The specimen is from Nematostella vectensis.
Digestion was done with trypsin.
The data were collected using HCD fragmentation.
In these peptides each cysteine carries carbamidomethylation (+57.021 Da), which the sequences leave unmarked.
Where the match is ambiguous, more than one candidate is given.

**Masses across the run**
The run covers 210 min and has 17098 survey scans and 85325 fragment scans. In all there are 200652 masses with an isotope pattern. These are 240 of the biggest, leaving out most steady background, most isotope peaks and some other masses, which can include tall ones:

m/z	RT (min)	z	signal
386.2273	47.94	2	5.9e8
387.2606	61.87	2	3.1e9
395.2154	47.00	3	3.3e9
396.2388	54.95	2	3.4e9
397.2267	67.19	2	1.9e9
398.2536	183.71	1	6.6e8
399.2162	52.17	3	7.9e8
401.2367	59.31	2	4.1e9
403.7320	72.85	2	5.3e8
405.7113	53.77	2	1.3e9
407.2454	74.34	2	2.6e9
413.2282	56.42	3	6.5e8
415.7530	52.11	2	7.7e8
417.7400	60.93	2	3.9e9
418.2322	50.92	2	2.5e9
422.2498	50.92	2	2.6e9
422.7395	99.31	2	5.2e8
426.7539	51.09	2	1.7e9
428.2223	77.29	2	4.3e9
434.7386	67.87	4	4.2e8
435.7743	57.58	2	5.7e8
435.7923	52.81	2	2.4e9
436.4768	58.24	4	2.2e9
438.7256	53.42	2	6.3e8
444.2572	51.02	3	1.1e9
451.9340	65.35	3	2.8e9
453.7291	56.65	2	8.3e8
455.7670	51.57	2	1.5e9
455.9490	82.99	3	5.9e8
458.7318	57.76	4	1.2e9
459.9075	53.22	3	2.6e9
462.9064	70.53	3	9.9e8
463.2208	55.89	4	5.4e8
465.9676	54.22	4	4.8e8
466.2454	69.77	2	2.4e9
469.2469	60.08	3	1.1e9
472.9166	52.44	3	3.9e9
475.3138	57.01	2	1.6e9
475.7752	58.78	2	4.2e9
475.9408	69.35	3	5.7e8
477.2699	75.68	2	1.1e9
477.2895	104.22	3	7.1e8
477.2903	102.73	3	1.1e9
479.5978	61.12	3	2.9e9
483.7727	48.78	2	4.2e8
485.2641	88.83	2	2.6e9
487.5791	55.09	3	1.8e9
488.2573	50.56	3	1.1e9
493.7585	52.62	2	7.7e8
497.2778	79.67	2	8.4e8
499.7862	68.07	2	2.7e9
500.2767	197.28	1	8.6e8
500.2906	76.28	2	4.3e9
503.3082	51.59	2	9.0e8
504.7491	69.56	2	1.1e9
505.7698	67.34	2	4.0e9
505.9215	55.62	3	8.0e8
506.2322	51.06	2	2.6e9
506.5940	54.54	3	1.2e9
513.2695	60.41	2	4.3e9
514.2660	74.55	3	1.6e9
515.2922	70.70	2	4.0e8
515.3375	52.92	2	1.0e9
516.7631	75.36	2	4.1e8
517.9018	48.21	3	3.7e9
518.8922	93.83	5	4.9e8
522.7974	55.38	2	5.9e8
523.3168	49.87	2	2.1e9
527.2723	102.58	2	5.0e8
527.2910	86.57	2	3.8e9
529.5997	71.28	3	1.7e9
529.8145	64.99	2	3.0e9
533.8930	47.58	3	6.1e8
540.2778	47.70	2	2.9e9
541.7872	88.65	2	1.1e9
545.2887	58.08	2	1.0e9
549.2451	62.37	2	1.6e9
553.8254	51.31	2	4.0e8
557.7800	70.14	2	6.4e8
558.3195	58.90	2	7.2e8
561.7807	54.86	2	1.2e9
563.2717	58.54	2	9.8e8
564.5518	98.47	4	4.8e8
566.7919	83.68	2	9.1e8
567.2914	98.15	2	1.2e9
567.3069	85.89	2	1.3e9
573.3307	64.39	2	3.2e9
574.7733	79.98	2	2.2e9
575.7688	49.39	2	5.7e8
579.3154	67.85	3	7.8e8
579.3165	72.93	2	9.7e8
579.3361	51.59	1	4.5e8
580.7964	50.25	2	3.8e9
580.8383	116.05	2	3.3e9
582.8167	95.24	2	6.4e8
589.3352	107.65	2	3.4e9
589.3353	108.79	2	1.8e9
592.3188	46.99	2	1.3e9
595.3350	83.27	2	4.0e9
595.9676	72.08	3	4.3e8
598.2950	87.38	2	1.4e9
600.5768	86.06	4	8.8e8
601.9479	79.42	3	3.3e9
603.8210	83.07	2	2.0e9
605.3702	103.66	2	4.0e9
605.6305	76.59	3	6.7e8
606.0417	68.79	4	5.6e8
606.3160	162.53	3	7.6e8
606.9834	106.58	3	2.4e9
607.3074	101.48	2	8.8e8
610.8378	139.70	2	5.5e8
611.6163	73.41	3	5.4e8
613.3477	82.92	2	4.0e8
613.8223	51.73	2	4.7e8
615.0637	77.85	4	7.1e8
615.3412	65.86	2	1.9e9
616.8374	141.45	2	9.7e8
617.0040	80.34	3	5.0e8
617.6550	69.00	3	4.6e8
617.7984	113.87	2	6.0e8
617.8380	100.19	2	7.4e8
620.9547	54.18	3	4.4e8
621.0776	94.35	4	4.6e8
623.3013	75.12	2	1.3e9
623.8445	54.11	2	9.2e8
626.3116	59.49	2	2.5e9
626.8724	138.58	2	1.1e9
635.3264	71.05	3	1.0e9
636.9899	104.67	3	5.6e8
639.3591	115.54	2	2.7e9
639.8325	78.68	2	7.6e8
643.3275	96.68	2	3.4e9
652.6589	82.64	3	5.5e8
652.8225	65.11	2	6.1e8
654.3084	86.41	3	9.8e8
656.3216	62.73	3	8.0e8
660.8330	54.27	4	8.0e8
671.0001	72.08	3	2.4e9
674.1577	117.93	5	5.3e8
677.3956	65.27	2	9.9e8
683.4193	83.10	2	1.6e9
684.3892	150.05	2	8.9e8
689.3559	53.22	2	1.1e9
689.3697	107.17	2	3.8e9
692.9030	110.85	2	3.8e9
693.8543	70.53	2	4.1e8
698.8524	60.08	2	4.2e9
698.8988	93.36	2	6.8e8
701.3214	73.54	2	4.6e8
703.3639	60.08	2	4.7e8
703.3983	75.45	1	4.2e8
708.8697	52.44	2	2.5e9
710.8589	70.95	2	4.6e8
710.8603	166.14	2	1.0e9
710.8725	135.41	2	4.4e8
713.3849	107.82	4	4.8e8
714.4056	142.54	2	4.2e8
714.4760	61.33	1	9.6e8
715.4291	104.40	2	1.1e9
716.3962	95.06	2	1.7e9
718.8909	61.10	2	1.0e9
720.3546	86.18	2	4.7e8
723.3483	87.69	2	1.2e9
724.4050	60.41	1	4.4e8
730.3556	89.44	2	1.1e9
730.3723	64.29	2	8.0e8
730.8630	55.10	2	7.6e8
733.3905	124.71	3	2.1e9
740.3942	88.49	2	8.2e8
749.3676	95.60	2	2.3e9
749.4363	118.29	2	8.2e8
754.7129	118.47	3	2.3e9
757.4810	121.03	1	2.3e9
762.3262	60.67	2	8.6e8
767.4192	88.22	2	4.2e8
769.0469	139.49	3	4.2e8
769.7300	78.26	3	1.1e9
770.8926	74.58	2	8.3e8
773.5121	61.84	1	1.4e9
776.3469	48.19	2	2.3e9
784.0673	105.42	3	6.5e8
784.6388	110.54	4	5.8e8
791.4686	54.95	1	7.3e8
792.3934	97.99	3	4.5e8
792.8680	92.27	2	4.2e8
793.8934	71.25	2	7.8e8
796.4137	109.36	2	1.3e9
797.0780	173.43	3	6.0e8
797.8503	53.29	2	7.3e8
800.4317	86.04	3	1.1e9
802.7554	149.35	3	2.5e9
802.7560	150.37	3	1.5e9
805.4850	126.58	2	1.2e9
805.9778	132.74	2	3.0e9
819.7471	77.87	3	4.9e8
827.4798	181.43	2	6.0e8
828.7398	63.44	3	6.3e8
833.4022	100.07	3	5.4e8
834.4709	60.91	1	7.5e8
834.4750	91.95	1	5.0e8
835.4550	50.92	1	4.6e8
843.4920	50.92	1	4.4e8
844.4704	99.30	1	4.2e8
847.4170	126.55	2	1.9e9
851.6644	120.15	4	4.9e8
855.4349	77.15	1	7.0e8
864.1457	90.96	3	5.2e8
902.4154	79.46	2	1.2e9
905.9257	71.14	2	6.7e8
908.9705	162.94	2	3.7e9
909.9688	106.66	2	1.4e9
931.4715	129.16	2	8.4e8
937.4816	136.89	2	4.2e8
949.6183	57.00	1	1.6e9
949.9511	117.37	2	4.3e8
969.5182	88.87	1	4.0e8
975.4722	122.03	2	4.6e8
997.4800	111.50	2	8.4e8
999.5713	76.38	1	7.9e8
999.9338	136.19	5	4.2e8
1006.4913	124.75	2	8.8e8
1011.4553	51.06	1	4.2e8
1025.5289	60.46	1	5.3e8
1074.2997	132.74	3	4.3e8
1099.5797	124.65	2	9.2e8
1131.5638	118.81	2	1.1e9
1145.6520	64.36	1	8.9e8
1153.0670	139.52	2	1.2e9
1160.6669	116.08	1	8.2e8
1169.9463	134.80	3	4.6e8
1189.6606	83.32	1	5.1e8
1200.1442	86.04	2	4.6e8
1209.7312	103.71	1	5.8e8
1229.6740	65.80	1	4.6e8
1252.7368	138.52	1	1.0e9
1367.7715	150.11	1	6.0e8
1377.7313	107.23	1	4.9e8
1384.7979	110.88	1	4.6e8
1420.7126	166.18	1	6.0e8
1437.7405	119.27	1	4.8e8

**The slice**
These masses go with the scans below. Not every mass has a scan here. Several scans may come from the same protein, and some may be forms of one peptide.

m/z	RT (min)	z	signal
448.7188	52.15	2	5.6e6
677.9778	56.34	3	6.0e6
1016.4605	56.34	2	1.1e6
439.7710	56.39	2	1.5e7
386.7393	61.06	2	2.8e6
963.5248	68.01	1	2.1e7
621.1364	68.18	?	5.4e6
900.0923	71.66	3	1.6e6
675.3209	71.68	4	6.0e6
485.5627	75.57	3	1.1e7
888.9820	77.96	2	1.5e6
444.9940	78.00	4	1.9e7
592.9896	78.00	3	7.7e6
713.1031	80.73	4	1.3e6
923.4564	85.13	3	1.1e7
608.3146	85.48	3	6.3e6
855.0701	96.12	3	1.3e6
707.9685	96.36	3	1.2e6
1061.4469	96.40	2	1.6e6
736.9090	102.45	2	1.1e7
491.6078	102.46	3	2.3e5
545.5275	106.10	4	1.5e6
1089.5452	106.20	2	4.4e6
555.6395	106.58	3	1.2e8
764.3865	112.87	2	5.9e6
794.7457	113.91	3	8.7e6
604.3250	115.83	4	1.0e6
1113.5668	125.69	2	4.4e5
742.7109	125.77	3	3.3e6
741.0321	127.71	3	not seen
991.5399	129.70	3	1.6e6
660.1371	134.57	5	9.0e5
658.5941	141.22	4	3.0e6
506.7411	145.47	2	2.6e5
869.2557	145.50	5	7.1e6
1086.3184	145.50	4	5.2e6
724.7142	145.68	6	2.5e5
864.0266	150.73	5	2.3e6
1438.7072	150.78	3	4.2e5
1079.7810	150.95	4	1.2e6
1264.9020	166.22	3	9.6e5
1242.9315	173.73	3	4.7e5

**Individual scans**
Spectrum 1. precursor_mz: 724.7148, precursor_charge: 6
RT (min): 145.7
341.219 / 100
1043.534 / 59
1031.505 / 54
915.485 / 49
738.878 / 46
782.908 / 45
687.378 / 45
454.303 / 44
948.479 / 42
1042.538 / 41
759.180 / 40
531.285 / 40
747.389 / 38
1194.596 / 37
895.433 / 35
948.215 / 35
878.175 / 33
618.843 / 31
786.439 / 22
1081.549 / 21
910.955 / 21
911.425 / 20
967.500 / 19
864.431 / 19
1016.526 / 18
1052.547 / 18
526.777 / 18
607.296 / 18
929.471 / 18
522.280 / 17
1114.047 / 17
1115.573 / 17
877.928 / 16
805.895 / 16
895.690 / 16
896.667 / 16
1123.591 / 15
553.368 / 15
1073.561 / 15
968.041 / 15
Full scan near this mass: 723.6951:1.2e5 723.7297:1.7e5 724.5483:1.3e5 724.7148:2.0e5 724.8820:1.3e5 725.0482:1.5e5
Matched peaks:
341.22,b3
454.30,b4
522.28,y14^3
526.78,y9^2
531.29,y4
553.37,b5
618.84,y11^2
687.38,y6
738.88,y13-NH3^2
747.39,y13^2
782.91,y14^2
786.44,y7
864.43,y15^2
915.49,y8
1052.55,y9
1073.56,b28^3
1123.59,y10
Best match: NLLLVPIAFTSDHIETLHELDIEYAQELAHEVGVENIR isolated at M+2, 90%
From: Ferrochelatase (NEMVEDRAFT_v1g186132, A7S629)

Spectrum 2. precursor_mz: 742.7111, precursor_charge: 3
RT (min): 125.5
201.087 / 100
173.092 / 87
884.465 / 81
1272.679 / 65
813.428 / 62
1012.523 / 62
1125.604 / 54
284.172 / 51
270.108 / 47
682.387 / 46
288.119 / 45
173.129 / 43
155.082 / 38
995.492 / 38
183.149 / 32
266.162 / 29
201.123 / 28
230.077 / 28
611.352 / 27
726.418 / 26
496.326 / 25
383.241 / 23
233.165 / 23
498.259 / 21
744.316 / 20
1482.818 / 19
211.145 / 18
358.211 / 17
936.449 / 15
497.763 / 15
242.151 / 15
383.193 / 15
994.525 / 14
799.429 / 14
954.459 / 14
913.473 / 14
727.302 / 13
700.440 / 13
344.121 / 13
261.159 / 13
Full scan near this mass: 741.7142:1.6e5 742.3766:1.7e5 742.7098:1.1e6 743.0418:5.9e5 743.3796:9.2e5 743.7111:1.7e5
Matched peaks:
173.09,a2
173.13,int. SL-CO
183.15,int. PI-CO
201.09,b2
201.12,int. SL
211.15,int. PI
230.08,int. ND
233.17,int. IF-CO
242.15,int. IQ
261.16,int. IF
266.16,y2-H2O
270.11,b3-H2O
284.17,y2
288.12,b3
344.12,int. NDN
358.21,int. PIF
383.19,b4-H2O
383.24,y3
496.33,y4
497.76,y9-H2O^2
611.35,y5
682.39,y6
744.32,b7
813.43,y7
884.47,y8
913.47,y16^2
936.45,b9-H2O
954.46,b9
995.49,y9-NH3
1012.52,y9
1125.60,y10
1272.68,y11
1482.82,y13
Best match: AESLNDNPIFIQAMADIVHK, 99%
From: Ferrochelatase (NEMVEDRAFT_v1g186132, A7S629)

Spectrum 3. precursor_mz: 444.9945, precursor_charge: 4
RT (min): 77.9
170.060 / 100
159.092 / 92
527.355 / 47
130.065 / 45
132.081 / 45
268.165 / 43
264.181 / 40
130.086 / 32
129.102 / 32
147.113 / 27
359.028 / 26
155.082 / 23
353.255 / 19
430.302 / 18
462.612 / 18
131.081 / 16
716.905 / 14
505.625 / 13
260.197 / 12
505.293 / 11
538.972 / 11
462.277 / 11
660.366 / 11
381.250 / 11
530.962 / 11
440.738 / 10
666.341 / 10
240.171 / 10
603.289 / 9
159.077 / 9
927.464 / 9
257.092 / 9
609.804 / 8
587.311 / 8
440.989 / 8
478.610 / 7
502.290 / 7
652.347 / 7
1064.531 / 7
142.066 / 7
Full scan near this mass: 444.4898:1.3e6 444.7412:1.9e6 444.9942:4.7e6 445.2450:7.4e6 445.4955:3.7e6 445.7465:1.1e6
Matched peaks:
129.10,y1-H2O
130.09,y1-NH3
147.11,y1
159.09,imm. W
260.20,y2
264.18,y5^2
268.17,int. PGL
381.25,int. PGLI
430.30,y4
440.74,p-NH3^4
440.99,p-NH3^4 iso1
527.36,y5
530.96,y14^3
660.37,y11^2
716.91,y12^2
Best match: WSAIDRWPTHPGLIK, 99%
From: Ferrochelatase (NEMVEDRAFT_v1g186132, A7S629)

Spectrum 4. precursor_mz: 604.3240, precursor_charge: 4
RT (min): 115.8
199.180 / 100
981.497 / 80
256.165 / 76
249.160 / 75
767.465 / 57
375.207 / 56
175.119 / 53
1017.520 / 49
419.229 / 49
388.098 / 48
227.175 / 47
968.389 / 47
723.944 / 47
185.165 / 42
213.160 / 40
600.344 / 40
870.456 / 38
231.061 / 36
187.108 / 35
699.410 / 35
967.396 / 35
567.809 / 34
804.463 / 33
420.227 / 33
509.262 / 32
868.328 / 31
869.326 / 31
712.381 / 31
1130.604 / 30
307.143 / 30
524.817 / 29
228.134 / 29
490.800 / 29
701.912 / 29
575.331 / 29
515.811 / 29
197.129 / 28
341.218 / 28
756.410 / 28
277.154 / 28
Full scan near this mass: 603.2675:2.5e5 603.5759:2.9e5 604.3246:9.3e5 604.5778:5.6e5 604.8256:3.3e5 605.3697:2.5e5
Matched peaks:
375.21,y3
509.26,y9^2
575.33,y5
712.38,y6
756.41,y20^3
870.46,y8
1017.52,y9
1130.60,y10
Best match: FPEEVQKDVVILFSAHSLPMK, 90%
From: Ferrochelatase (NEMVEDRAFT_v1g186132, A7S629)

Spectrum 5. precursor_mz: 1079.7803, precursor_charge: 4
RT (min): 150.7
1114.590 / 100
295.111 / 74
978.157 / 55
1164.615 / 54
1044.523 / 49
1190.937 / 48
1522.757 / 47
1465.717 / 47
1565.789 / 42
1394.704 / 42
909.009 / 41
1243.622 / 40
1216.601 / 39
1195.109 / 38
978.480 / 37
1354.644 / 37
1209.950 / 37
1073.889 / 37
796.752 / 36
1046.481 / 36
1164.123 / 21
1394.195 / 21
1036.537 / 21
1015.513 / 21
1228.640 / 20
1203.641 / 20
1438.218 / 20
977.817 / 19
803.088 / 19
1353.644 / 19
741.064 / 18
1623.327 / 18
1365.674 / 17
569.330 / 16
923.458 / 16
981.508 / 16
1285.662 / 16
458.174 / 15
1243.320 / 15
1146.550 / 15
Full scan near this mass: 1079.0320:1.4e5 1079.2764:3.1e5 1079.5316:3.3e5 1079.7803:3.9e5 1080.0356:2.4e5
Matched peaks:
295.11,b2
458.17,b3
923.46,y15^2
977.82,y26^3
978.16,y26^3 iso1
1015.51,y27^3
1036.54,y17^2
1044.52,y28^3
1046.48,y8
1114.59,y19^2
1164.12,y20^2
1164.62,y20^2 iso1
1190.94,y32^3
1209.95,y33^3
1216.60,y10
1228.64,y21^2
1243.62,y34^3
1285.66,y22^2
1353.64,y11
1354.64,y11 iso1
1365.67,y23^2
1394.20,y24^2
1394.70,y24^2 iso1
1522.76,y27^2
Best match: MYYQTGPQTLSLGSGCNQ[Deamidated]VGVILHELLHAVGFWHEQSR isolated at M+2, 45%; else MYYQTGPQTLSLGSGCN[Deamidated]QVGVILHELLHAVGFWHEQSR isolated at M+2, 40%
From: Metalloendopeptidase (NEMVEDRAFT_v1g92285, A7RSP5)

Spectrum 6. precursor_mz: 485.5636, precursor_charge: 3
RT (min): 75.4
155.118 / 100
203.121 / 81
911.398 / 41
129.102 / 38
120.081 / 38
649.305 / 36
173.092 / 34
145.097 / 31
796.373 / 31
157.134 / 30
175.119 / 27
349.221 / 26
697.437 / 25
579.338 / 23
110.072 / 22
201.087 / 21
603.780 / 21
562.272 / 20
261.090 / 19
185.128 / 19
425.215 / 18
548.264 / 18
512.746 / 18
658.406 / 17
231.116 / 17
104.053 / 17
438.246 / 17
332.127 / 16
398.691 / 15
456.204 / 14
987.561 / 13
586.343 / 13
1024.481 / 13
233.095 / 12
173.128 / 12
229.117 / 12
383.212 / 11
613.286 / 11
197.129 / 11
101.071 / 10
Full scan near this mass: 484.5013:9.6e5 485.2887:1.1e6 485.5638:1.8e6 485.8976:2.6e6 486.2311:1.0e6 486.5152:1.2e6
Matched peaks:
104.05,imm. M
110.07,imm. H
120.08,imm. F
157.13,int. AL-CO
173.09,int. EA-CO
175.12,y1
185.13,int. AL
201.09,int. EA
203.12,a2
229.12,int. LD
231.12,b2
233.10,int. ME-CO
261.09,int. ME
332.13,int. MEA
398.69,y6^2
425.22,y3
456.20,y7^2
512.75,y8^2
548.26,y9^2
562.27,y4
603.78,y10-H2O^2
649.31,y5
796.37,y6
911.40,y7
1024.48,y8
Best match: VMEALDFSHSYR, 99%
From: Ferrochelatase (NEMVEDRAFT_v1g186132, A7S629)

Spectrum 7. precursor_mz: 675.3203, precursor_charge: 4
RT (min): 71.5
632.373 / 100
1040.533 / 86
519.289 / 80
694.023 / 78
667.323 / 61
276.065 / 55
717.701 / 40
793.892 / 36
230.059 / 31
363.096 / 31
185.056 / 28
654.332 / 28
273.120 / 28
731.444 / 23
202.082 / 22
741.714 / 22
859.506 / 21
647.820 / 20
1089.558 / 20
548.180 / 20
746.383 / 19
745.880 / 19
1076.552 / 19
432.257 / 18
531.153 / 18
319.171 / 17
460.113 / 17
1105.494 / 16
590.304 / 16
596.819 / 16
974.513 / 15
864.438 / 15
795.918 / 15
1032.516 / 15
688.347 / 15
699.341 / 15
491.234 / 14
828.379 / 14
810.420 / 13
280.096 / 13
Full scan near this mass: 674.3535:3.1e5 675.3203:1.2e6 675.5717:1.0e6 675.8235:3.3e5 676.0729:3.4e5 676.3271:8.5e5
Matched peaks:
202.08,int. SN
273.12,int. SNA
276.07,b2
319.17,y3
363.10,b3
432.26,y4
460.11,b4-NH3
491.23,int. PAANH
519.29,y5
531.15,b5-NH3
548.18,b5
590.30,int. PAANHV
632.37,y6
694.02,y19^3
717.70,y20^3
731.44,y7
745.88,y13^2
746.38,y13^2 iso1
859.51,y8
974.51,y9
1040.53,y19^2
1089.56,y10
Best match: CDSNAAPAANHVWSKDDQVLSISGR, 99%
From: Neuroglian (NEMVEDRAFT_v1g240518, A7RT95)

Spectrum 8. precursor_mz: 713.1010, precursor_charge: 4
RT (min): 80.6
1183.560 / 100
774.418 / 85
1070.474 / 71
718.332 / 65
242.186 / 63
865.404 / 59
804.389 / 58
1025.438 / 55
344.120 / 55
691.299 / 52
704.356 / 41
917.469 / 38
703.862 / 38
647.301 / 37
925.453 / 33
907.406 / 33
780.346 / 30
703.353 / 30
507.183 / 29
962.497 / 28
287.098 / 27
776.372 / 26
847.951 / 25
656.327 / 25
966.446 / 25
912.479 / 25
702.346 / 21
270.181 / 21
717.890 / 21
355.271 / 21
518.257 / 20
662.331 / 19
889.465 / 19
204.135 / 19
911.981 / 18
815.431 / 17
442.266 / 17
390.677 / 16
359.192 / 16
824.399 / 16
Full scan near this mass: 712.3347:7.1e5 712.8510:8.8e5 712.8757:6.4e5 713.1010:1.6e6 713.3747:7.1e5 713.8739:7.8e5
Matched peaks:
204.14,y2
242.19,b2
287.10,int. DNG
518.26,y5
647.30,y6
718.33,y7
774.42,b14^2
847.95,b15^2
865.40,y8
911.98,b16^2
912.48,b16^2 iso1
1025.44,y9
Best match: LKVQIPRPSQDNGNFQCFAENAEGK isolated at M+2, 85%
From: Neuroglian (NEMVEDRAFT_v1g240518, A7RT95)

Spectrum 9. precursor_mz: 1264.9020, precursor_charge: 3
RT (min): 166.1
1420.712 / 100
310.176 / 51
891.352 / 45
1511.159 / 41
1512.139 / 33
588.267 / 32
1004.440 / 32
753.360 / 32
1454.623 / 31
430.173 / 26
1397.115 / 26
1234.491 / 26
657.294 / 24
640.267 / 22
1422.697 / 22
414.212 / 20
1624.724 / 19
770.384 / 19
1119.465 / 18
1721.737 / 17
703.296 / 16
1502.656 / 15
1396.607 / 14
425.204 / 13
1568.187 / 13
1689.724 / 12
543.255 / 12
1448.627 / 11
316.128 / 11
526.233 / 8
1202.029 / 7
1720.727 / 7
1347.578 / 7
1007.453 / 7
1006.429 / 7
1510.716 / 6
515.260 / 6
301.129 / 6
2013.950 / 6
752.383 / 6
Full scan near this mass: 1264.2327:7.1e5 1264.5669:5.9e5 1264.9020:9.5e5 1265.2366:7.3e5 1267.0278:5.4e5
Matched peaks:
301.13,int. NW
310.18,y2
316.13,int. WE
414.21,b3
425.20,y3
430.17,int. NWE
515.26,a4
526.23,b4-NH3
543.26,b4
588.27,y4
640.27,b5-NH3
657.29,b5
703.30,y5
752.38,b6-H2O
753.36,b6-NH3
770.38,b6
891.35,y7
1004.44,y8
1119.47,y9
1202.03,y20^2
1234.49,y10
1347.58,y11
1397.12,y24^2
1448.63,y12
1454.62,y25^2
1502.66,y26-NH3^2
1511.16,y26^2
1624.72,y28^2
1720.73,y15
1721.74,y15 iso1
Best match: INWENILDGFADQ[Deamidated]FDKYGSQTIDDIGMDYDYK isolated at M+2, 45%; else INWENILDGFADQFDKYGSQ[Deamidated]TIDDIGMDYDYK isolated at M+2, 40%
From: Metalloendopeptidase (NEMVEDRAFT_v1g92285, A7RSP5)

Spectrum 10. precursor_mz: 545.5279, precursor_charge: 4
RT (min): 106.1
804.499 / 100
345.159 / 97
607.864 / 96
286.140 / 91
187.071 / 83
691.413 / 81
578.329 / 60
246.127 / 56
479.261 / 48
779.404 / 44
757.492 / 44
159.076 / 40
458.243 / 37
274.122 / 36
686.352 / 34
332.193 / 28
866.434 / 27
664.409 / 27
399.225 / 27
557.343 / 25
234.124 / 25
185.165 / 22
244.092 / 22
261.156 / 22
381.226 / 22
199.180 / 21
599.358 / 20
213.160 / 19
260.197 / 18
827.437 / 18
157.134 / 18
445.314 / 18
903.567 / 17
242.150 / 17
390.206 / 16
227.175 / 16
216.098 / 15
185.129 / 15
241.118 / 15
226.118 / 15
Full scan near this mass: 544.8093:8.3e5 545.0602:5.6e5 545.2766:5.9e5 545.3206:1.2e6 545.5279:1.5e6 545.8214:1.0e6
Matched peaks:
381.23,y3
390.21,y7^2
779.40,y7
866.43,y8
Best match: QGQGMVELLDQLSPETAPHK isolated at M+1, 60%
From: Ferrochelatase (NEMVEDRAFT_v1g186132, A7S629), if the peptide is right

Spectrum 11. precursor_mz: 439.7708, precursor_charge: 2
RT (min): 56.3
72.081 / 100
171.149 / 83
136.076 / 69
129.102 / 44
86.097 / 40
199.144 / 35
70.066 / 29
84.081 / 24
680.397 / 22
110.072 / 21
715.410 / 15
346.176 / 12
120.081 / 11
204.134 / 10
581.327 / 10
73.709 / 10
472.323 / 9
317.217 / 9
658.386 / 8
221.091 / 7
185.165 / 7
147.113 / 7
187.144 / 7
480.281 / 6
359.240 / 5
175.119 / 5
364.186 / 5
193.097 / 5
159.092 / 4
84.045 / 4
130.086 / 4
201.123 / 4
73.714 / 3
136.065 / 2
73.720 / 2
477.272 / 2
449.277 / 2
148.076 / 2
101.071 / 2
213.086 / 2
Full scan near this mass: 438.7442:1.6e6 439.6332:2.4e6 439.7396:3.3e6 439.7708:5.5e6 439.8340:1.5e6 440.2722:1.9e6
Matched peaks:
72.08,imm. V
84.08,imm. K-NH3
86.10,imm. L/I
129.10,y1-H2O
130.09,y1-NH3
136.08,imm. Y
147.11,y1
171.15,a2
199.14,b2
201.12,int. VT
204.13,y2
317.22,y3
346.18,int. VTY-H2O
364.19,int. VTY
477.27,int. VTYI
480.28,y4
581.33,y5
680.40,y6
Best match: VVVTYIGK, 99%
From: Neuroglian (NEMVEDRAFT_v1g240518, A7RT95)

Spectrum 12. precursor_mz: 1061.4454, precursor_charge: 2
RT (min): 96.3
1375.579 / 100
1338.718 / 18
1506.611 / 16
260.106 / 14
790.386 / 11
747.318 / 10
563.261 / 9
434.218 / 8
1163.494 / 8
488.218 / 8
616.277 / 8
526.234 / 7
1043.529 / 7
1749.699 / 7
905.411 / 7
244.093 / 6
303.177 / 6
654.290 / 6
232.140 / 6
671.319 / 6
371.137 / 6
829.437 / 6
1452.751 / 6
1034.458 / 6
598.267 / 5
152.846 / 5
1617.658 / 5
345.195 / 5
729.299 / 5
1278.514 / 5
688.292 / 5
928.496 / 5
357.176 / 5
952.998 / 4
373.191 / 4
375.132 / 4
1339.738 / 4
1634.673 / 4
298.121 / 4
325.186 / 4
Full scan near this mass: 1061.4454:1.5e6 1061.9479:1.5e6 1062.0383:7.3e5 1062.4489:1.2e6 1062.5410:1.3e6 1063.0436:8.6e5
Matched peaks:
232.14,y2
244.09,int. DQ
260.11,b3
303.18,y3
345.20,a4
357.18,int. LDQ
373.19,b4
375.13,int. DQM
434.22,y4
488.22,b5
563.26,y5
598.27,b6-H2O
616.28,b6
688.29,y12^2
729.30,b7-H2O
747.32,b7
790.39,y7
905.41,y8
1034.46,y9
1163.49,y10
1278.51,y11
1375.58,y12
1506.61,y13
1617.66,y14-NH3
1634.67,y14
1749.70,y15
Best match: AGMLDQMPDEEDNIEMAGR, 99%
From: Neuroglian (NEMVEDRAFT_v1g240518, A7RT95)

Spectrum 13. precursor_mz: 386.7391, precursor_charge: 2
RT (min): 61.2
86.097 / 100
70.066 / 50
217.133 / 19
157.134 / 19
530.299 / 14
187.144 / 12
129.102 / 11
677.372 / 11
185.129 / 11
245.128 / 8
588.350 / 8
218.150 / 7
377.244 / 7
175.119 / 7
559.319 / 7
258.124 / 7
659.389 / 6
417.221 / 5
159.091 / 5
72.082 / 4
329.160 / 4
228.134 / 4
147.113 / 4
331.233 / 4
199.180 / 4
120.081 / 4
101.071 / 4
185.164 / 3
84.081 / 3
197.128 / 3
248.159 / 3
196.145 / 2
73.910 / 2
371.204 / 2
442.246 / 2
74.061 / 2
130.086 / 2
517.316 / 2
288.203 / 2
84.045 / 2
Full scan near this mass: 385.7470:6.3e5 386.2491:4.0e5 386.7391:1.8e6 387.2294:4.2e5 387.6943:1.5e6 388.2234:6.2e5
Matched peaks:
84.08,imm. K-NH3
86.10,imm. L/I
129.10,y1-H2O
130.09,y1-NH3
147.11,y1
157.13,a2
159.09,imm. W
185.13,b2
218.15,y2
258.12,int. AW
329.16,int. AAW
331.23,y3
442.25,b4
517.32,y4
588.35,y5
659.39,y6
Best match: LAAWIAK, 99%
From: Ferrochelatase (NEMVEDRAFT_v1g186132, A7S629)

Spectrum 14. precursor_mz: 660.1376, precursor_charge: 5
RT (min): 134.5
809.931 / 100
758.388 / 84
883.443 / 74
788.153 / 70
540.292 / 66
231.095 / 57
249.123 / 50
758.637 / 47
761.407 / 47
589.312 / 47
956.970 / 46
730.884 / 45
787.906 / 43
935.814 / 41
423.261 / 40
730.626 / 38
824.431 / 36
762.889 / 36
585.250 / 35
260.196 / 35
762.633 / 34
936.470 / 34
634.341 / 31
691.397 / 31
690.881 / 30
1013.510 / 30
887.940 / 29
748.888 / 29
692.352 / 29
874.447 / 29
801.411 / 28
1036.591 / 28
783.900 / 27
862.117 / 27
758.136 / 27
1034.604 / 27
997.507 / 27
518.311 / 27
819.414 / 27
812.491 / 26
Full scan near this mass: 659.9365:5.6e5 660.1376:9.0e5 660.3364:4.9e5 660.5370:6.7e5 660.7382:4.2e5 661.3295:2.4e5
Matched peaks:
249.12,b2
260.20,y2
423.26,y3
761.41,y12^2
812.49,y6
874.45,b8-NH3
883.44,y14^2
887.94,b15^2
935.81,y23^3
956.97,y15^2
1013.51,y16^2
1036.59,y8
Best match: FTELGTNKLEHLFEDVEQESHYIIYLK isolated at M+1, 90%
From: Neuroglian (NEMVEDRAFT_v1g240518, A7RT95)

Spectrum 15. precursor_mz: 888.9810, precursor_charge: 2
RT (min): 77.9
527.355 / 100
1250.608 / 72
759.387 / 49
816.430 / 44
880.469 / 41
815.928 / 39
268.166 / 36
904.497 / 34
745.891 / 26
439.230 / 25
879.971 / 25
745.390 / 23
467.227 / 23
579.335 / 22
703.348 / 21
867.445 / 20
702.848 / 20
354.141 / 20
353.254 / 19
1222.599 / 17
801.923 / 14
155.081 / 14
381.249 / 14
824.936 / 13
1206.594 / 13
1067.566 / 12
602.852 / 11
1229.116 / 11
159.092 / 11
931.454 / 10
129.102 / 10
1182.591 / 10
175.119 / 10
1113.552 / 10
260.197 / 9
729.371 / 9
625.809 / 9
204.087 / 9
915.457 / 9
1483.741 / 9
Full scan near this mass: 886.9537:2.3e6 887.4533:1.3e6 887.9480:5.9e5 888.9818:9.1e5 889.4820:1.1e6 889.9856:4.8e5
Matched peaks:
129.10,y1-H2O
155.08,int. PG
159.09,imm. W
260.20,y2
268.17,int. PGL
381.25,int. PGLI
527.36,y5
602.85,y10^2
625.81,b10^2
702.85,b12^2
703.35,b12^2 iso1
729.37,b6
759.39,b13^2
815.93,b14^2
816.43,b14^2 iso1
879.97,p-H2O^2
880.47,p-NH3^2
915.46,b7
1113.55,b9
1250.61,b10
Best match: WSAIDRWPTHPGLIK, 99%
From: Ferrochelatase (NEMVEDRAFT_v1g186132, A7S629)

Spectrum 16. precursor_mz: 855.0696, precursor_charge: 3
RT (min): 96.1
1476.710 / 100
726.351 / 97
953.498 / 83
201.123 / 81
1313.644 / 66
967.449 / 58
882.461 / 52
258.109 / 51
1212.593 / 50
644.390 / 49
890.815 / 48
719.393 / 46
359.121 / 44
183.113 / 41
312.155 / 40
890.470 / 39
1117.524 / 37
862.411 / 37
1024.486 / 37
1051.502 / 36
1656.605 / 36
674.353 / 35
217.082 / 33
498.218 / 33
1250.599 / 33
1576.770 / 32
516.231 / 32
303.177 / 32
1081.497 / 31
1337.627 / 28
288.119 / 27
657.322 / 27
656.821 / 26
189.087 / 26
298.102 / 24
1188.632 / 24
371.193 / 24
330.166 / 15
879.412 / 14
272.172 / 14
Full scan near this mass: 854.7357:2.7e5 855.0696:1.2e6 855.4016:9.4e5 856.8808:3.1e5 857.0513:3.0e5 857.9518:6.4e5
Matched peaks:
183.11,b2-H2O
189.09,int. SE-CO
201.12,b2
217.08,int. SE
288.12,int. SEA
312.16,b3-H2O
330.17,b3
359.12,int. DDGA
498.22,b5-H2O
516.23,b5
657.32,y11^2
719.39,y6
882.46,y7
953.50,y8
967.45,y17^2
1081.50,y19^2
1212.59,y10
1313.64,y11
1476.71,y12
Best match: LSEADIDDGAVYTCVAYTDDKLK isolated at M+1, 99%
From: Neuroglian (NEMVEDRAFT_v1g240518, A7RT95)

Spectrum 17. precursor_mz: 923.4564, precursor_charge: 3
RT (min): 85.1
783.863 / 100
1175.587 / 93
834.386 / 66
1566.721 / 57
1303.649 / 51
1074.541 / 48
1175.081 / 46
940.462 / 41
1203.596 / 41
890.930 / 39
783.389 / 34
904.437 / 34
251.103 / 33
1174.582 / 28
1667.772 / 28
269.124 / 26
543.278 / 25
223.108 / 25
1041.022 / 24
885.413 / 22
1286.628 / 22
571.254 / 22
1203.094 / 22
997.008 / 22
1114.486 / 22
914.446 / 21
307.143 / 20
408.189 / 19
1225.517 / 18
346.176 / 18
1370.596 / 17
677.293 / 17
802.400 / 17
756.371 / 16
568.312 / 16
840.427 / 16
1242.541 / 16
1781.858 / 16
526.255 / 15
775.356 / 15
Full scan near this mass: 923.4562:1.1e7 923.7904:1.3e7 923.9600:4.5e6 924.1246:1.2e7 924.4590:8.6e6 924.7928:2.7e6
Matched peaks:
223.11,a2
251.10,b2
269.12,int. PGN
307.14,y2
346.18,b3-H2O
408.19,y3
568.31,int. PGNSLV
571.25,y4
677.29,y11-NH3^2
756.37,y6
775.36,y13-NH3^2
783.86,y13^2
802.40,y22^3
834.39,y14^2
885.41,y7
890.93,y15^2
940.46,y16^2
997.01,y17^2
1114.49,y9
1174.58,y21^2
1175.08,y21^2 iso1
1175.59,y21^2 iso2
1203.09,y22^2
1203.60,y22^2 iso1
1225.52,y10-NH3
1242.54,y10
1370.60,y11
1566.72,y13
1667.77,y14
Best match: YSLGPGNSLVITPVQQNDEGKYTCK, 99%
From: Neuroglian (NEMVEDRAFT_v1g240518, A7RT95)

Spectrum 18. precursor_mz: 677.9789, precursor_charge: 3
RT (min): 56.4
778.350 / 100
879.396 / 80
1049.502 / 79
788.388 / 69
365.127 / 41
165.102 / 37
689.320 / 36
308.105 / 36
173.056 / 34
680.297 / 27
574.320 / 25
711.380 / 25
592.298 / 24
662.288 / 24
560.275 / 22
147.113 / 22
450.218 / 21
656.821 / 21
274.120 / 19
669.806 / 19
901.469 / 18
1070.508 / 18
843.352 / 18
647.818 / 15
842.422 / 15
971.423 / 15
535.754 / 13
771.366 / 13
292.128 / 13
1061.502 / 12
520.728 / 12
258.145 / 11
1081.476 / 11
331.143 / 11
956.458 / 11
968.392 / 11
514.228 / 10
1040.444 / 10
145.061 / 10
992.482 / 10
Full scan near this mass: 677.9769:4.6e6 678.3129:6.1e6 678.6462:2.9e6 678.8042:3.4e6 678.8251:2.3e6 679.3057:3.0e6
Matched peaks:
147.11,y1
560.28,y5
662.29,b6-H2O
680.30,b6
689.32,y6
771.37,y7-NH3
788.39,y7
843.35,b7
879.40,y15-NH3^2
901.47,y8
971.42,b8
1061.50,y9
Best match: EQHEGVYQCIVENNQGK, 99%
From: Neuroglian (NEMVEDRAFT_v1g240518, A7RT95)
Apparently also in the isolation window: FCGITPTCSTGR [z=2] - b2 308.11, b3 365.13, y7 778.35, y9 992.48, y10 1049.50

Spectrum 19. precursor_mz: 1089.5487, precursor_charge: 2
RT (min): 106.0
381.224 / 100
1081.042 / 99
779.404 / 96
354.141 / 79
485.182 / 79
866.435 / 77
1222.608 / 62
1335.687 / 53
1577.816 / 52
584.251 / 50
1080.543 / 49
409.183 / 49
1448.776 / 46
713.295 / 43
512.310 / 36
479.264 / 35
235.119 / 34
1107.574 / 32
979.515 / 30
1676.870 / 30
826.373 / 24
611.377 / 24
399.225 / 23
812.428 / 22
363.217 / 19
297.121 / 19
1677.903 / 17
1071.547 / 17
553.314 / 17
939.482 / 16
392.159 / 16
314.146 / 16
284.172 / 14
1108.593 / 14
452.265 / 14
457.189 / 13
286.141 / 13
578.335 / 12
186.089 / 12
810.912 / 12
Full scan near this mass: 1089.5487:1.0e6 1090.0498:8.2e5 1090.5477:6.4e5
Matched peaks:
186.09,b2
235.12,int. PH
284.17,y2
297.12,b3-NH3
314.15,b3
354.14,b4-NH3
363.22,y3-H2O
381.22,y3
452.27,y4
485.18,b5-NH3
553.31,y5
584.25,b6-NH3
713.30,b7-NH3
779.40,y7
826.37,b8-NH3
866.44,y8
979.52,y9
1080.54,p-H2O^2
1081.04,p-NH3^2
1107.57,y10
1222.61,y11
1335.69,y12
1448.78,y13
1577.82,y14
1676.87,y15
Best match: QGQGMVELLDQLSPETAPHK, 99%
From: Ferrochelatase (NEMVEDRAFT_v1g186132, A7S629)

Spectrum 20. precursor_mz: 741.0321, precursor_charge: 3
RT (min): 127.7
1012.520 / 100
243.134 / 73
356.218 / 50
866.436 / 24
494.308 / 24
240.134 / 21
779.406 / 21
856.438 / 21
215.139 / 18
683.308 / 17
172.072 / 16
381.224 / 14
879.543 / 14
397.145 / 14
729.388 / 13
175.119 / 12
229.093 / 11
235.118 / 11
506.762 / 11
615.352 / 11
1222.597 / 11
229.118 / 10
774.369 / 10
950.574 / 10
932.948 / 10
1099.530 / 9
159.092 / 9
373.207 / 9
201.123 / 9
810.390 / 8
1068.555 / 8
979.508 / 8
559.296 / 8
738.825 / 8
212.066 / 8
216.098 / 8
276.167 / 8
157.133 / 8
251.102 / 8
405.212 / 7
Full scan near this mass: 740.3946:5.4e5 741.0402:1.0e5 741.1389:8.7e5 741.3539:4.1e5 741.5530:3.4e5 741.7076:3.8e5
Matched peaks:
172.07,b1
212.07,b2-NH3
229.09,b2
381.22,y3
397.15,b4-NH3
779.41,y7
866.44,y8
1222.60,y11
Best match: [Carbamyl]-QGQGMVELLDQLSPETAPHK, 35%
From: Ferrochelatase (NEMVEDRAFT_v1g186132, A7S629), if the peptide is right

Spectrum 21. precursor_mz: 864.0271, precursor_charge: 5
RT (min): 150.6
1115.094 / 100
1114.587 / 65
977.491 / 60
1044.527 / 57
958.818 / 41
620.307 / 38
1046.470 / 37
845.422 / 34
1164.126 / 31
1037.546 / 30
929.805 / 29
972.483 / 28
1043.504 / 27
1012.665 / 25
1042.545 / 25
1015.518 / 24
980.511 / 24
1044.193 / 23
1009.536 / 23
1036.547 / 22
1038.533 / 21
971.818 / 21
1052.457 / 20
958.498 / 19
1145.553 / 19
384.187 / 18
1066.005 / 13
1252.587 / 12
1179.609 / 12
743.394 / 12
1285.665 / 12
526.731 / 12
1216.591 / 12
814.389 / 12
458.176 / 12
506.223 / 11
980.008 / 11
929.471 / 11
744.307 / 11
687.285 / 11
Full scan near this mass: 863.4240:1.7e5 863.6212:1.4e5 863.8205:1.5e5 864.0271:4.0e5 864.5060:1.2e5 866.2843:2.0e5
Matched peaks:
384.19,int. QTGP
458.18,b3
687.29,b5
743.39,y19^3
744.31,b6
929.47,y24^3
929.81,y24^3 iso1
958.50,y25^3
977.49,y26^3
980.01,y16^2
980.51,y16^2 iso1
1036.55,y17^2
1044.19,y28^3
1044.53,y28^3 iso1
1046.47,y8
1052.46,b9-H2O
1114.59,y19^2
1115.09,y19^2 iso1
1145.55,y9
1164.13,y20^2
1216.59,y10
1252.59,b11-H2O
Best match: MYYQTGPQTLSLGSGCNQVGVILHELLHAVGFWHEQSR isolated at M+3, 65%; else MYYQTGPQTLSLGSGCN[Deamidated]QVGVILHELLHAVGFWHEQSR isolated at M+2, 20%
The extra dalton could be deamidation or an isotope peak.
From: Metalloendopeptidase (NEMVEDRAFT_v1g92285, A7RSP5)

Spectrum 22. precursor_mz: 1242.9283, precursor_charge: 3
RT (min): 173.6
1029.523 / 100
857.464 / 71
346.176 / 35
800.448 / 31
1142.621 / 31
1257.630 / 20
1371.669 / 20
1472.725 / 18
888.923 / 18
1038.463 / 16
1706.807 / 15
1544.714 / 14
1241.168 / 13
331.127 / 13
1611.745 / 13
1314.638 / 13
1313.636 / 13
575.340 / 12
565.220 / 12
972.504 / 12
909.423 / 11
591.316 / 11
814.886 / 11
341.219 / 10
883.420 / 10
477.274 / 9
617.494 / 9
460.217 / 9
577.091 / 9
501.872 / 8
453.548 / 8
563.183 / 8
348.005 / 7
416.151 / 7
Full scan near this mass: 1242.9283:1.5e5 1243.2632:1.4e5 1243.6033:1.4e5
Matched peaks:
331.13,int. TND
341.22,int. ILN
346.18,b3-H2O
477.27,b4
575.34,y5
591.32,b5
800.45,y7
857.46,y8
972.50,y9
1029.52,y10
1142.62,y11
1257.63,y12
1313.64,b11
1314.64,b11 iso1
1371.67,y13
1472.73,y14
1611.75,b13-NH3
1706.81,y16
Best match: YSILNPGYYELWEFMIYATNDIGDGPQSDIIK isolated at M+1, 90%
From: Neuroglian (NEMVEDRAFT_v1g240518, A7RT95)

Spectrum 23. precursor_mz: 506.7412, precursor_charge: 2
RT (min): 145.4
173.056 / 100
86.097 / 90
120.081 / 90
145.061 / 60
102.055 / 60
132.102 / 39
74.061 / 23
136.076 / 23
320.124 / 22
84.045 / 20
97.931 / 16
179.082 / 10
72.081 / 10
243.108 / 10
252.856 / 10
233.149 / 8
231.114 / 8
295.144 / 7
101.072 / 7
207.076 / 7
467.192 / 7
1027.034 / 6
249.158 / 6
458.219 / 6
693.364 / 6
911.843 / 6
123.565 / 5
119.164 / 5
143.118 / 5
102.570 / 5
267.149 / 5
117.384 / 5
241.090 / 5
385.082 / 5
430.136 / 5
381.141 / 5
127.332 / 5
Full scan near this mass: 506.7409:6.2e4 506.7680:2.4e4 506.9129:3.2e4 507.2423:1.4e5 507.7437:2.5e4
Matched peaks:
74.06,imm. T
84.05,imm. E-H2O
86.10,imm. L/I
101.07,imm. Q
102.06,imm. E
120.08,imm. F
132.10,y1
145.06,a1
173.06,b1
233.15,y2
243.11,int. NQ
267.15,int. FF-CO
295.14,int. FF
320.12,b2
467.19,b3
Best match: [Carbamyl]-EFFANQTL, 90%
From: Ferrochelatase (NEMVEDRAFT_v1g186132, A7S629)

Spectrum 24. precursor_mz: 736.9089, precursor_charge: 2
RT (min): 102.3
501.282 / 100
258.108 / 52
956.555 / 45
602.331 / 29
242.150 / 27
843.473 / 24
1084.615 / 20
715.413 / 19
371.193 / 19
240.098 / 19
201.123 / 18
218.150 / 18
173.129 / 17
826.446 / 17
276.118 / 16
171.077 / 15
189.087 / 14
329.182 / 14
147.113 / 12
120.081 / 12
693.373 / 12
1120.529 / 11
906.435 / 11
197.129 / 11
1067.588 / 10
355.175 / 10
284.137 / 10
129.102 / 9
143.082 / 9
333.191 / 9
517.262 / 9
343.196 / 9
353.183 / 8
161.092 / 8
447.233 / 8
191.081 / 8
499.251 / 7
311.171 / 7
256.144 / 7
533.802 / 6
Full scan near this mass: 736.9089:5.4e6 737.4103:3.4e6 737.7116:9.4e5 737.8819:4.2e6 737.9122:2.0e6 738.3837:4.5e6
Matched peaks:
129.10,y1-H2O
147.11,y1
161.09,a2
171.08,b2-H2O
189.09,b2
201.12,y2-NH3
218.15,y2
242.15,int. LQ
256.14,int. PW-CO
258.11,b3-H2O
276.12,b3
284.14,int. PW
311.17,int. SLQ-H2O
329.18,int. SLQ
343.20,int. QLT
355.18,int. PWA
371.19,b4-H2O
499.25,b5-H2O
501.28,y4
517.26,b5
533.80,y9-H2O^2
602.33,y5
715.41,y6
826.45,y7-NH3
843.47,y7
956.56,y8
1067.59,y9-NH3
1084.62,y9
Best match: STSLQLQLTPWAK, 99%
From: Neuroglian (NEMVEDRAFT_v1g240518, A7RT95)

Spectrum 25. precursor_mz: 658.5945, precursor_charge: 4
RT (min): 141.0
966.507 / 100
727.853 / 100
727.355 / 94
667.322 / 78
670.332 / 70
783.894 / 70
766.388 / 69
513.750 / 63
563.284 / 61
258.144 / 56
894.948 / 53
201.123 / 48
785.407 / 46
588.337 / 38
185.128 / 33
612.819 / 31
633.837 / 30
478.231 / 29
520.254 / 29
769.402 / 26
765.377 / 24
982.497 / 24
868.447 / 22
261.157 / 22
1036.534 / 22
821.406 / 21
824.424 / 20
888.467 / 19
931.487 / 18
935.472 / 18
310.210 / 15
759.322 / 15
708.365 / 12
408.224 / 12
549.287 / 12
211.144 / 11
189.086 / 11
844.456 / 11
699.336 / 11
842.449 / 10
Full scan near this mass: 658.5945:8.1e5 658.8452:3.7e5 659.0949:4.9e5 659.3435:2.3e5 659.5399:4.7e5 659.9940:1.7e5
Matched peaks:
201.12,int. SL
211.14,int. LP
310.21,int. LPV
478.23,b8^2
513.75,b9^2
520.25,y4
563.28,b10^2
612.82,b11^2
667.32,y5
670.33,b12^2
727.36,b13^2
727.85,b13^2 iso1
766.39,y6
783.89,b14^2
785.41,b21^3
824.42,b15-H2O^2
966.51,y8
Best match: NCHPHLPVAVVDNLVSLVFNQMK, 99%
From: Uncharacterized protein (NEMVEDRAFT_v1g244093, A7SB97)

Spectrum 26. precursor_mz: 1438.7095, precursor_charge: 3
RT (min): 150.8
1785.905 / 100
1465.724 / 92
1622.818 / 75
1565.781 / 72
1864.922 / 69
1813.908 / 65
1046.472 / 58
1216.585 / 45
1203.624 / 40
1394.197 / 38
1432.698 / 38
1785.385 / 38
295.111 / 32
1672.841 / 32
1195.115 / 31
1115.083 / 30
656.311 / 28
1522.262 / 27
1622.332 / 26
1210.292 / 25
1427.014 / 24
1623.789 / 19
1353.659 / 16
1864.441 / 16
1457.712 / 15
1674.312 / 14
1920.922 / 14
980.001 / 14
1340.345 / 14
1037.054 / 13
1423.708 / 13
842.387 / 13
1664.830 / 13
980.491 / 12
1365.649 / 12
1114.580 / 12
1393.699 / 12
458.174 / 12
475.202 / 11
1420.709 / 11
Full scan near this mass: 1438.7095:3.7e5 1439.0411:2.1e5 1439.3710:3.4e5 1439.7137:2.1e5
Matched peaks:
295.11,b2
458.17,b3
656.31,y5
842.39,y6
980.00,y16^2
1046.47,y8
1114.58,y19^2
1115.08,y19^2 iso1
1216.59,y10
1353.66,y11
1365.65,b12-H2O
1393.70,y24^2
1394.20,y24^2 iso1
1432.70,p-NH3^3
1465.72,y26^2
1522.26,y27^2
1565.78,y28^2
1622.33,y29^2
1672.84,y30^2
1785.39,y32^2
1813.91,y33^2
1864.44,y34^2
Best match: MYYQTGPQTLSLGSGCNQVGVILHELLHAVGFWHEQSR isolated at M+1, 90%
From: Metalloendopeptidase (NEMVEDRAFT_v1g92285, A7RSP5)

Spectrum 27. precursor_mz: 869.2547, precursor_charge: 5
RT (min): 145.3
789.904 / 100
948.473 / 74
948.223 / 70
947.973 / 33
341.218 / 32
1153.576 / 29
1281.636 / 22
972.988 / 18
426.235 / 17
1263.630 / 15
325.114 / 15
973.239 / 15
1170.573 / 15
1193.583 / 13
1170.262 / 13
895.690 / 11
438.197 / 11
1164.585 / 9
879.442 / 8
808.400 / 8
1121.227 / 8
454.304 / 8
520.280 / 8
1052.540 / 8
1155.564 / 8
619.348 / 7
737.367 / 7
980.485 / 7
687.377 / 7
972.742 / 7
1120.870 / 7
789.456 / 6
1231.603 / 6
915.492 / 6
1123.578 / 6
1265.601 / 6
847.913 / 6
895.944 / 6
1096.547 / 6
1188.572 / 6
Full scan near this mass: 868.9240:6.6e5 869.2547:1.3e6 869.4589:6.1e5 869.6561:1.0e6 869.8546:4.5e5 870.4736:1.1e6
Matched peaks:
341.22,b3
454.30,b4
687.38,y6
915.49,y8
1052.54,y9
1120.87,y29^3
1123.58,y10
1155.56,y20-NH3^2
1193.58,y31^3
1263.63,y33^3
Best match: NLLLVPIAFTSDHIETLHELDIEYAQELAHEVGVENIR isolated at M+1, 60%
From: Ferrochelatase (NEMVEDRAFT_v1g186132, A7S629), if the peptide is right

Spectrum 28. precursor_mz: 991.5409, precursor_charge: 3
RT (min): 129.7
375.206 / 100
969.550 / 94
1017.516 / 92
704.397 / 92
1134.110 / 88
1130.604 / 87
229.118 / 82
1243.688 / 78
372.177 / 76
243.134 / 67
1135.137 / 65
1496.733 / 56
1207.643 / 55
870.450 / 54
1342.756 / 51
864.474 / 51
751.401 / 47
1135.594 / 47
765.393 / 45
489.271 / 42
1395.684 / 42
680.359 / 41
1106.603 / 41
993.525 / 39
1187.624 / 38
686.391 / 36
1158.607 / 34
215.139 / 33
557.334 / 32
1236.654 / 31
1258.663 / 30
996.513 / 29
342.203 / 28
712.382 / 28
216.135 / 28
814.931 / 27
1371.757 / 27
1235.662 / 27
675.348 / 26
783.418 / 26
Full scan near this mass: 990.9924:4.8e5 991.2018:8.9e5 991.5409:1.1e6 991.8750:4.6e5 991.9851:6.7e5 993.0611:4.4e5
Matched peaks:
215.14,int. EL-CO
216.14,int. SK
229.12,b2
243.13,int. EL
342.20,b3
375.21,y3
557.33,b5
686.39,b6-H2O
704.40,b6
712.38,y6
765.39,b13^2
783.42,y7
814.93,b14^2
870.45,y8
1017.52,y9
1130.60,y10
1134.11,y20^2
1158.61,b10
1207.64,y21^2
1243.69,y11
1342.76,y12
1371.76,y24^2
Best match: VELSKFPEEVQKDVVILFSAHSLPMK isolated at M+2, 99%
From: Ferrochelatase (NEMVEDRAFT_v1g186132, A7S629)

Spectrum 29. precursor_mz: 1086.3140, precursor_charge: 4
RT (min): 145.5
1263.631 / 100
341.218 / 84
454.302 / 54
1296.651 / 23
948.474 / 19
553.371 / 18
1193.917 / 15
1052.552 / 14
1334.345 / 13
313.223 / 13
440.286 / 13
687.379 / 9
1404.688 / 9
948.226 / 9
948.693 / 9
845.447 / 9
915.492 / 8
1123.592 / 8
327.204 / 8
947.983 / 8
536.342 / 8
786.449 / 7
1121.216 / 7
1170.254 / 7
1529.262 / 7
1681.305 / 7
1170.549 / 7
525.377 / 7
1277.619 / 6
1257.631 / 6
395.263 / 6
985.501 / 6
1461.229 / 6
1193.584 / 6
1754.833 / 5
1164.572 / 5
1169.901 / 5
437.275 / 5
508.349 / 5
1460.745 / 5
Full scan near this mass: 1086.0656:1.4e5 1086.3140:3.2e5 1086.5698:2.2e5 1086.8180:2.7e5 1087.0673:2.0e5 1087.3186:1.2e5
Matched peaks:
313.22,a3
341.22,b3
437.28,b4-NH3
454.30,b4
525.38,a5
536.34,b5-NH3
553.37,b5
687.38,y6
786.45,y7
915.49,y8
985.50,y17^2
1052.55,y9
1123.59,y10
1169.90,y30^3
1193.58,y31^3
1193.92,y31^3 iso1
1263.63,y33^3
1296.65,y34^3
1334.35,y35^3
1460.75,y25^2
1529.26,y26^2
Best match: NLLLVPIAFTSDHIETLHELDIEYAQELAHEVGVENIR isolated at M+1, 50%; else NLLLVPIAFTSDHIETLHELDIEYAQ[Deamidated]ELAHEVGVENIR, 40%
The extra dalton could be deamidation or an isotope peak.
From: Ferrochelatase (NEMVEDRAFT_v1g186132, A7S629)

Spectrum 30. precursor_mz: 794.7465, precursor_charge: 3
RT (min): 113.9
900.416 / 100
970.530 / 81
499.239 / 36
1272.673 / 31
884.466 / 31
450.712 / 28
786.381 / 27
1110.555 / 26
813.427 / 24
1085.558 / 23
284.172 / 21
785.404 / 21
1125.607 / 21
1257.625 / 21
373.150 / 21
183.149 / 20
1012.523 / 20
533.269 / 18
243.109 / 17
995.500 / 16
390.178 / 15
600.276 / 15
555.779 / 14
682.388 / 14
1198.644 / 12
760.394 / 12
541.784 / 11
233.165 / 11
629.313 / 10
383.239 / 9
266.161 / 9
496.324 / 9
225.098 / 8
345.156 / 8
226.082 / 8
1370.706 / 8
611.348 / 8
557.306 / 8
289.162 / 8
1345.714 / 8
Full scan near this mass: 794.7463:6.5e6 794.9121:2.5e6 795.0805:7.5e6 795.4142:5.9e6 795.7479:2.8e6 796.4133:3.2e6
Against scan 2, the neutral mass is about 156.11 Da heavier. Recurring here: scan 2's y4, y5, y6, y7, y8, y9, y10 and y11. Shifted by that mass: that scan's b7 to 900.42 (b8 here), b9 to 1110.56 (b10 here).
Matched peaks:
266.16,y2-H2O
284.17,y2
383.24,y3
450.71,b8^2
496.32,y4
499.24,b9^2
555.78,b10^2
557.31,b5
611.35,y5
629.31,b11^2
682.39,y6
785.40,b14^2
786.38,b7
813.43,y7
884.47,y8
900.42,b8
995.50,y9-NH3
1012.52,y9
1110.56,b10
1125.61,y10
1257.63,b11
1272.67,y11
1370.71,b12
Best match: RAESLNDNPIFIQAMADIVHK, 99%
From: Ferrochelatase (NEMVEDRAFT_v1g186132, A7S629)

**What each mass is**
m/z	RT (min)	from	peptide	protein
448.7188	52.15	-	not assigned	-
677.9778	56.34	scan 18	EQHEGVYQCIVENNQGK	Neuroglian (A7RT95)
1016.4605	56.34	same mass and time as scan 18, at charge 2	EQHEGVYQCIVENNQGK	Neuroglian (A7RT95)
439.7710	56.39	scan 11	VVVTYIGK	Neuroglian (A7RT95)
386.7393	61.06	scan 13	LAAWIAK	Ferrochelatase (A7S629)
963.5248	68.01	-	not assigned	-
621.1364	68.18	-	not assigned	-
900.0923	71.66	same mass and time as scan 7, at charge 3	CDSNAAPAANHVWSKDDQVLSISGR	Neuroglian (A7RT95)
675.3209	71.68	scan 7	CDSNAAPAANHVWSKDDQVLSISGR	Neuroglian (A7RT95)
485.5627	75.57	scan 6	VMEALDFSHSYR	Ferrochelatase (A7S629)
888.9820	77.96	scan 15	WSAIDRWPTHPGLIK	Ferrochelatase (A7S629)
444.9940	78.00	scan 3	WSAIDRWPTHPGLIK	Ferrochelatase (A7S629)
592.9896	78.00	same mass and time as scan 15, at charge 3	WSAIDRWPTHPGLIK	Ferrochelatase (A7S629)
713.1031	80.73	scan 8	LKVQIPRPSQDNGNFQCFAENAEGK isolated at M+2	Neuroglian (A7RT95)
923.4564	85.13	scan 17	YSLGPGNSLVITPVQQNDEGKYTCK	Neuroglian (A7RT95)
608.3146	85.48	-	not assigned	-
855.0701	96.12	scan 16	LSEADIDDGAVYTCVAYTDDKLK isolated at M+1	Neuroglian (A7RT95)
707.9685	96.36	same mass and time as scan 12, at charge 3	AGMLDQMPDEEDNIEMAGR	Neuroglian (A7RT95)
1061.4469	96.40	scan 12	AGMLDQMPDEEDNIEMAGR	Neuroglian (A7RT95)
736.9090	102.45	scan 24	STSLQLQLTPWAK	Neuroglian (A7RT95)
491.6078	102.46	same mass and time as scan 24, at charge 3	STSLQLQLTPWAK	Neuroglian (A7RT95)
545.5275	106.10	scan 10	QGQGMVELLDQLSPETAPHK isolated at M+1 (uncertain)	Ferrochelatase (A7S629), if the peptide is right
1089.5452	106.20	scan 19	QGQGMVELLDQLSPETAPHK	Ferrochelatase (A7S629)
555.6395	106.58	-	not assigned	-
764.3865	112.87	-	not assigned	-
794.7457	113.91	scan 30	RAESLNDNPIFIQAMADIVHK	Ferrochelatase (A7S629)
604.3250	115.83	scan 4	FPEEVQKDVVILFSAHSLPMK	Ferrochelatase (A7S629)
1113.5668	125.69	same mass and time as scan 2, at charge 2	AESLNDNPIFIQAMADIVHK	Ferrochelatase (A7S629)
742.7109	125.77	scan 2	AESLNDNPIFIQAMADIVHK	Ferrochelatase (A7S629)
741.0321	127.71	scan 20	[Carbamyl]-QGQGMVELLDQLSPETAPHK (only a guess)	Ferrochelatase (A7S629), if the peptide is right
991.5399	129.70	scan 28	VELSKFPEEVQKDVVILFSAHSLPMK isolated at M+2	Ferrochelatase (A7S629)
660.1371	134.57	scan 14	FTELGTNKLEHLFEDVEQESHYIIYLK isolated at M+1	Neuroglian (A7RT95)
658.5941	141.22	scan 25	NCHPHLPVAVVDNLVSLVFNQMK	Uncharacterized protein (A7SB97)
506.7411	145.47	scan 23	[Carbamyl]-EFFANQTL	Ferrochelatase (A7S629)
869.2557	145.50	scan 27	NLLLVPIAFTSDHIETLHELDIEYAQELAHEVGVENIR isolated at M+1 (uncertain)	Ferrochelatase (A7S629), if the peptide is right
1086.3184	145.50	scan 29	NLLLVPIAFTSDHIETLHELDIEYAQELAHEVGVENIR isolated at M+1 (uncertain)	Ferrochelatase (A7S629)
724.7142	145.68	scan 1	NLLLVPIAFTSDHIETLHELDIEYAQELAHEVGVENIR isolated at M+2	Ferrochelatase (A7S629)
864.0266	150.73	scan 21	MYYQTGPQTLSLGSGCNQVGVILHELLHAVGFWHEQSR isolated at M+3 (uncertain)	Metalloendopeptidase (A7RSP5)
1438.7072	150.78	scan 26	MYYQTGPQTLSLGSGCNQVGVILHELLHAVGFWHEQSR isolated at M+1	Metalloendopeptidase (A7RSP5)
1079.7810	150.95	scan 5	MYYQTGPQTLSLGSGCNQ[Deamidated]VGVILHELLHAVGFWHEQSR isolated at M+2 (uncertain)	Metalloendopeptidase (A7RSP5)
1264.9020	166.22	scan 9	INWENILDGFADQ[Deamidated]FDKYGSQTIDDIGMDYDYK isolated at M+2 (uncertain)	Metalloendopeptidase (A7RSP5)
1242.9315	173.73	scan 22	YSILNPGYYELWEFMIYATNDIGDGPQSDIIK isolated at M+1	Neuroglian (A7RT95)

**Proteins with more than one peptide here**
- Scans 1, 2, 3, 4, 6, 13, 15, 19, 23, 28, 29 and 30: 10 peptides of Ferrochelatase (NEMVEDRAFT_v1g186132, A7S629). These scans cover residues 91-97, 123-142, 205-219, 227-252, 271-282, 313-371 and 400-407 of its 407 residues. Scans 10, 20 and 27 may belong here too.
- Scans 5, 9, 21 and 26: 2 peptides of Metalloendopeptidase (NEMVEDRAFT_v1g92285, A7RSP5). These scans cover residues 51-88 and 97-128 of its 222 residues.
- Scans 7, 8, 11, 12, 14, 16, 17, 18, 22 and 24: 10 peptides of Neuroglian (NEMVEDRAFT_v1g240518, A7RT95). These scans cover residues 145-169, 177-184, 383-399, 525-574, 656-678, 751-763, 856-887, 1067-1093 and 1267-1285 of its 1349 residues.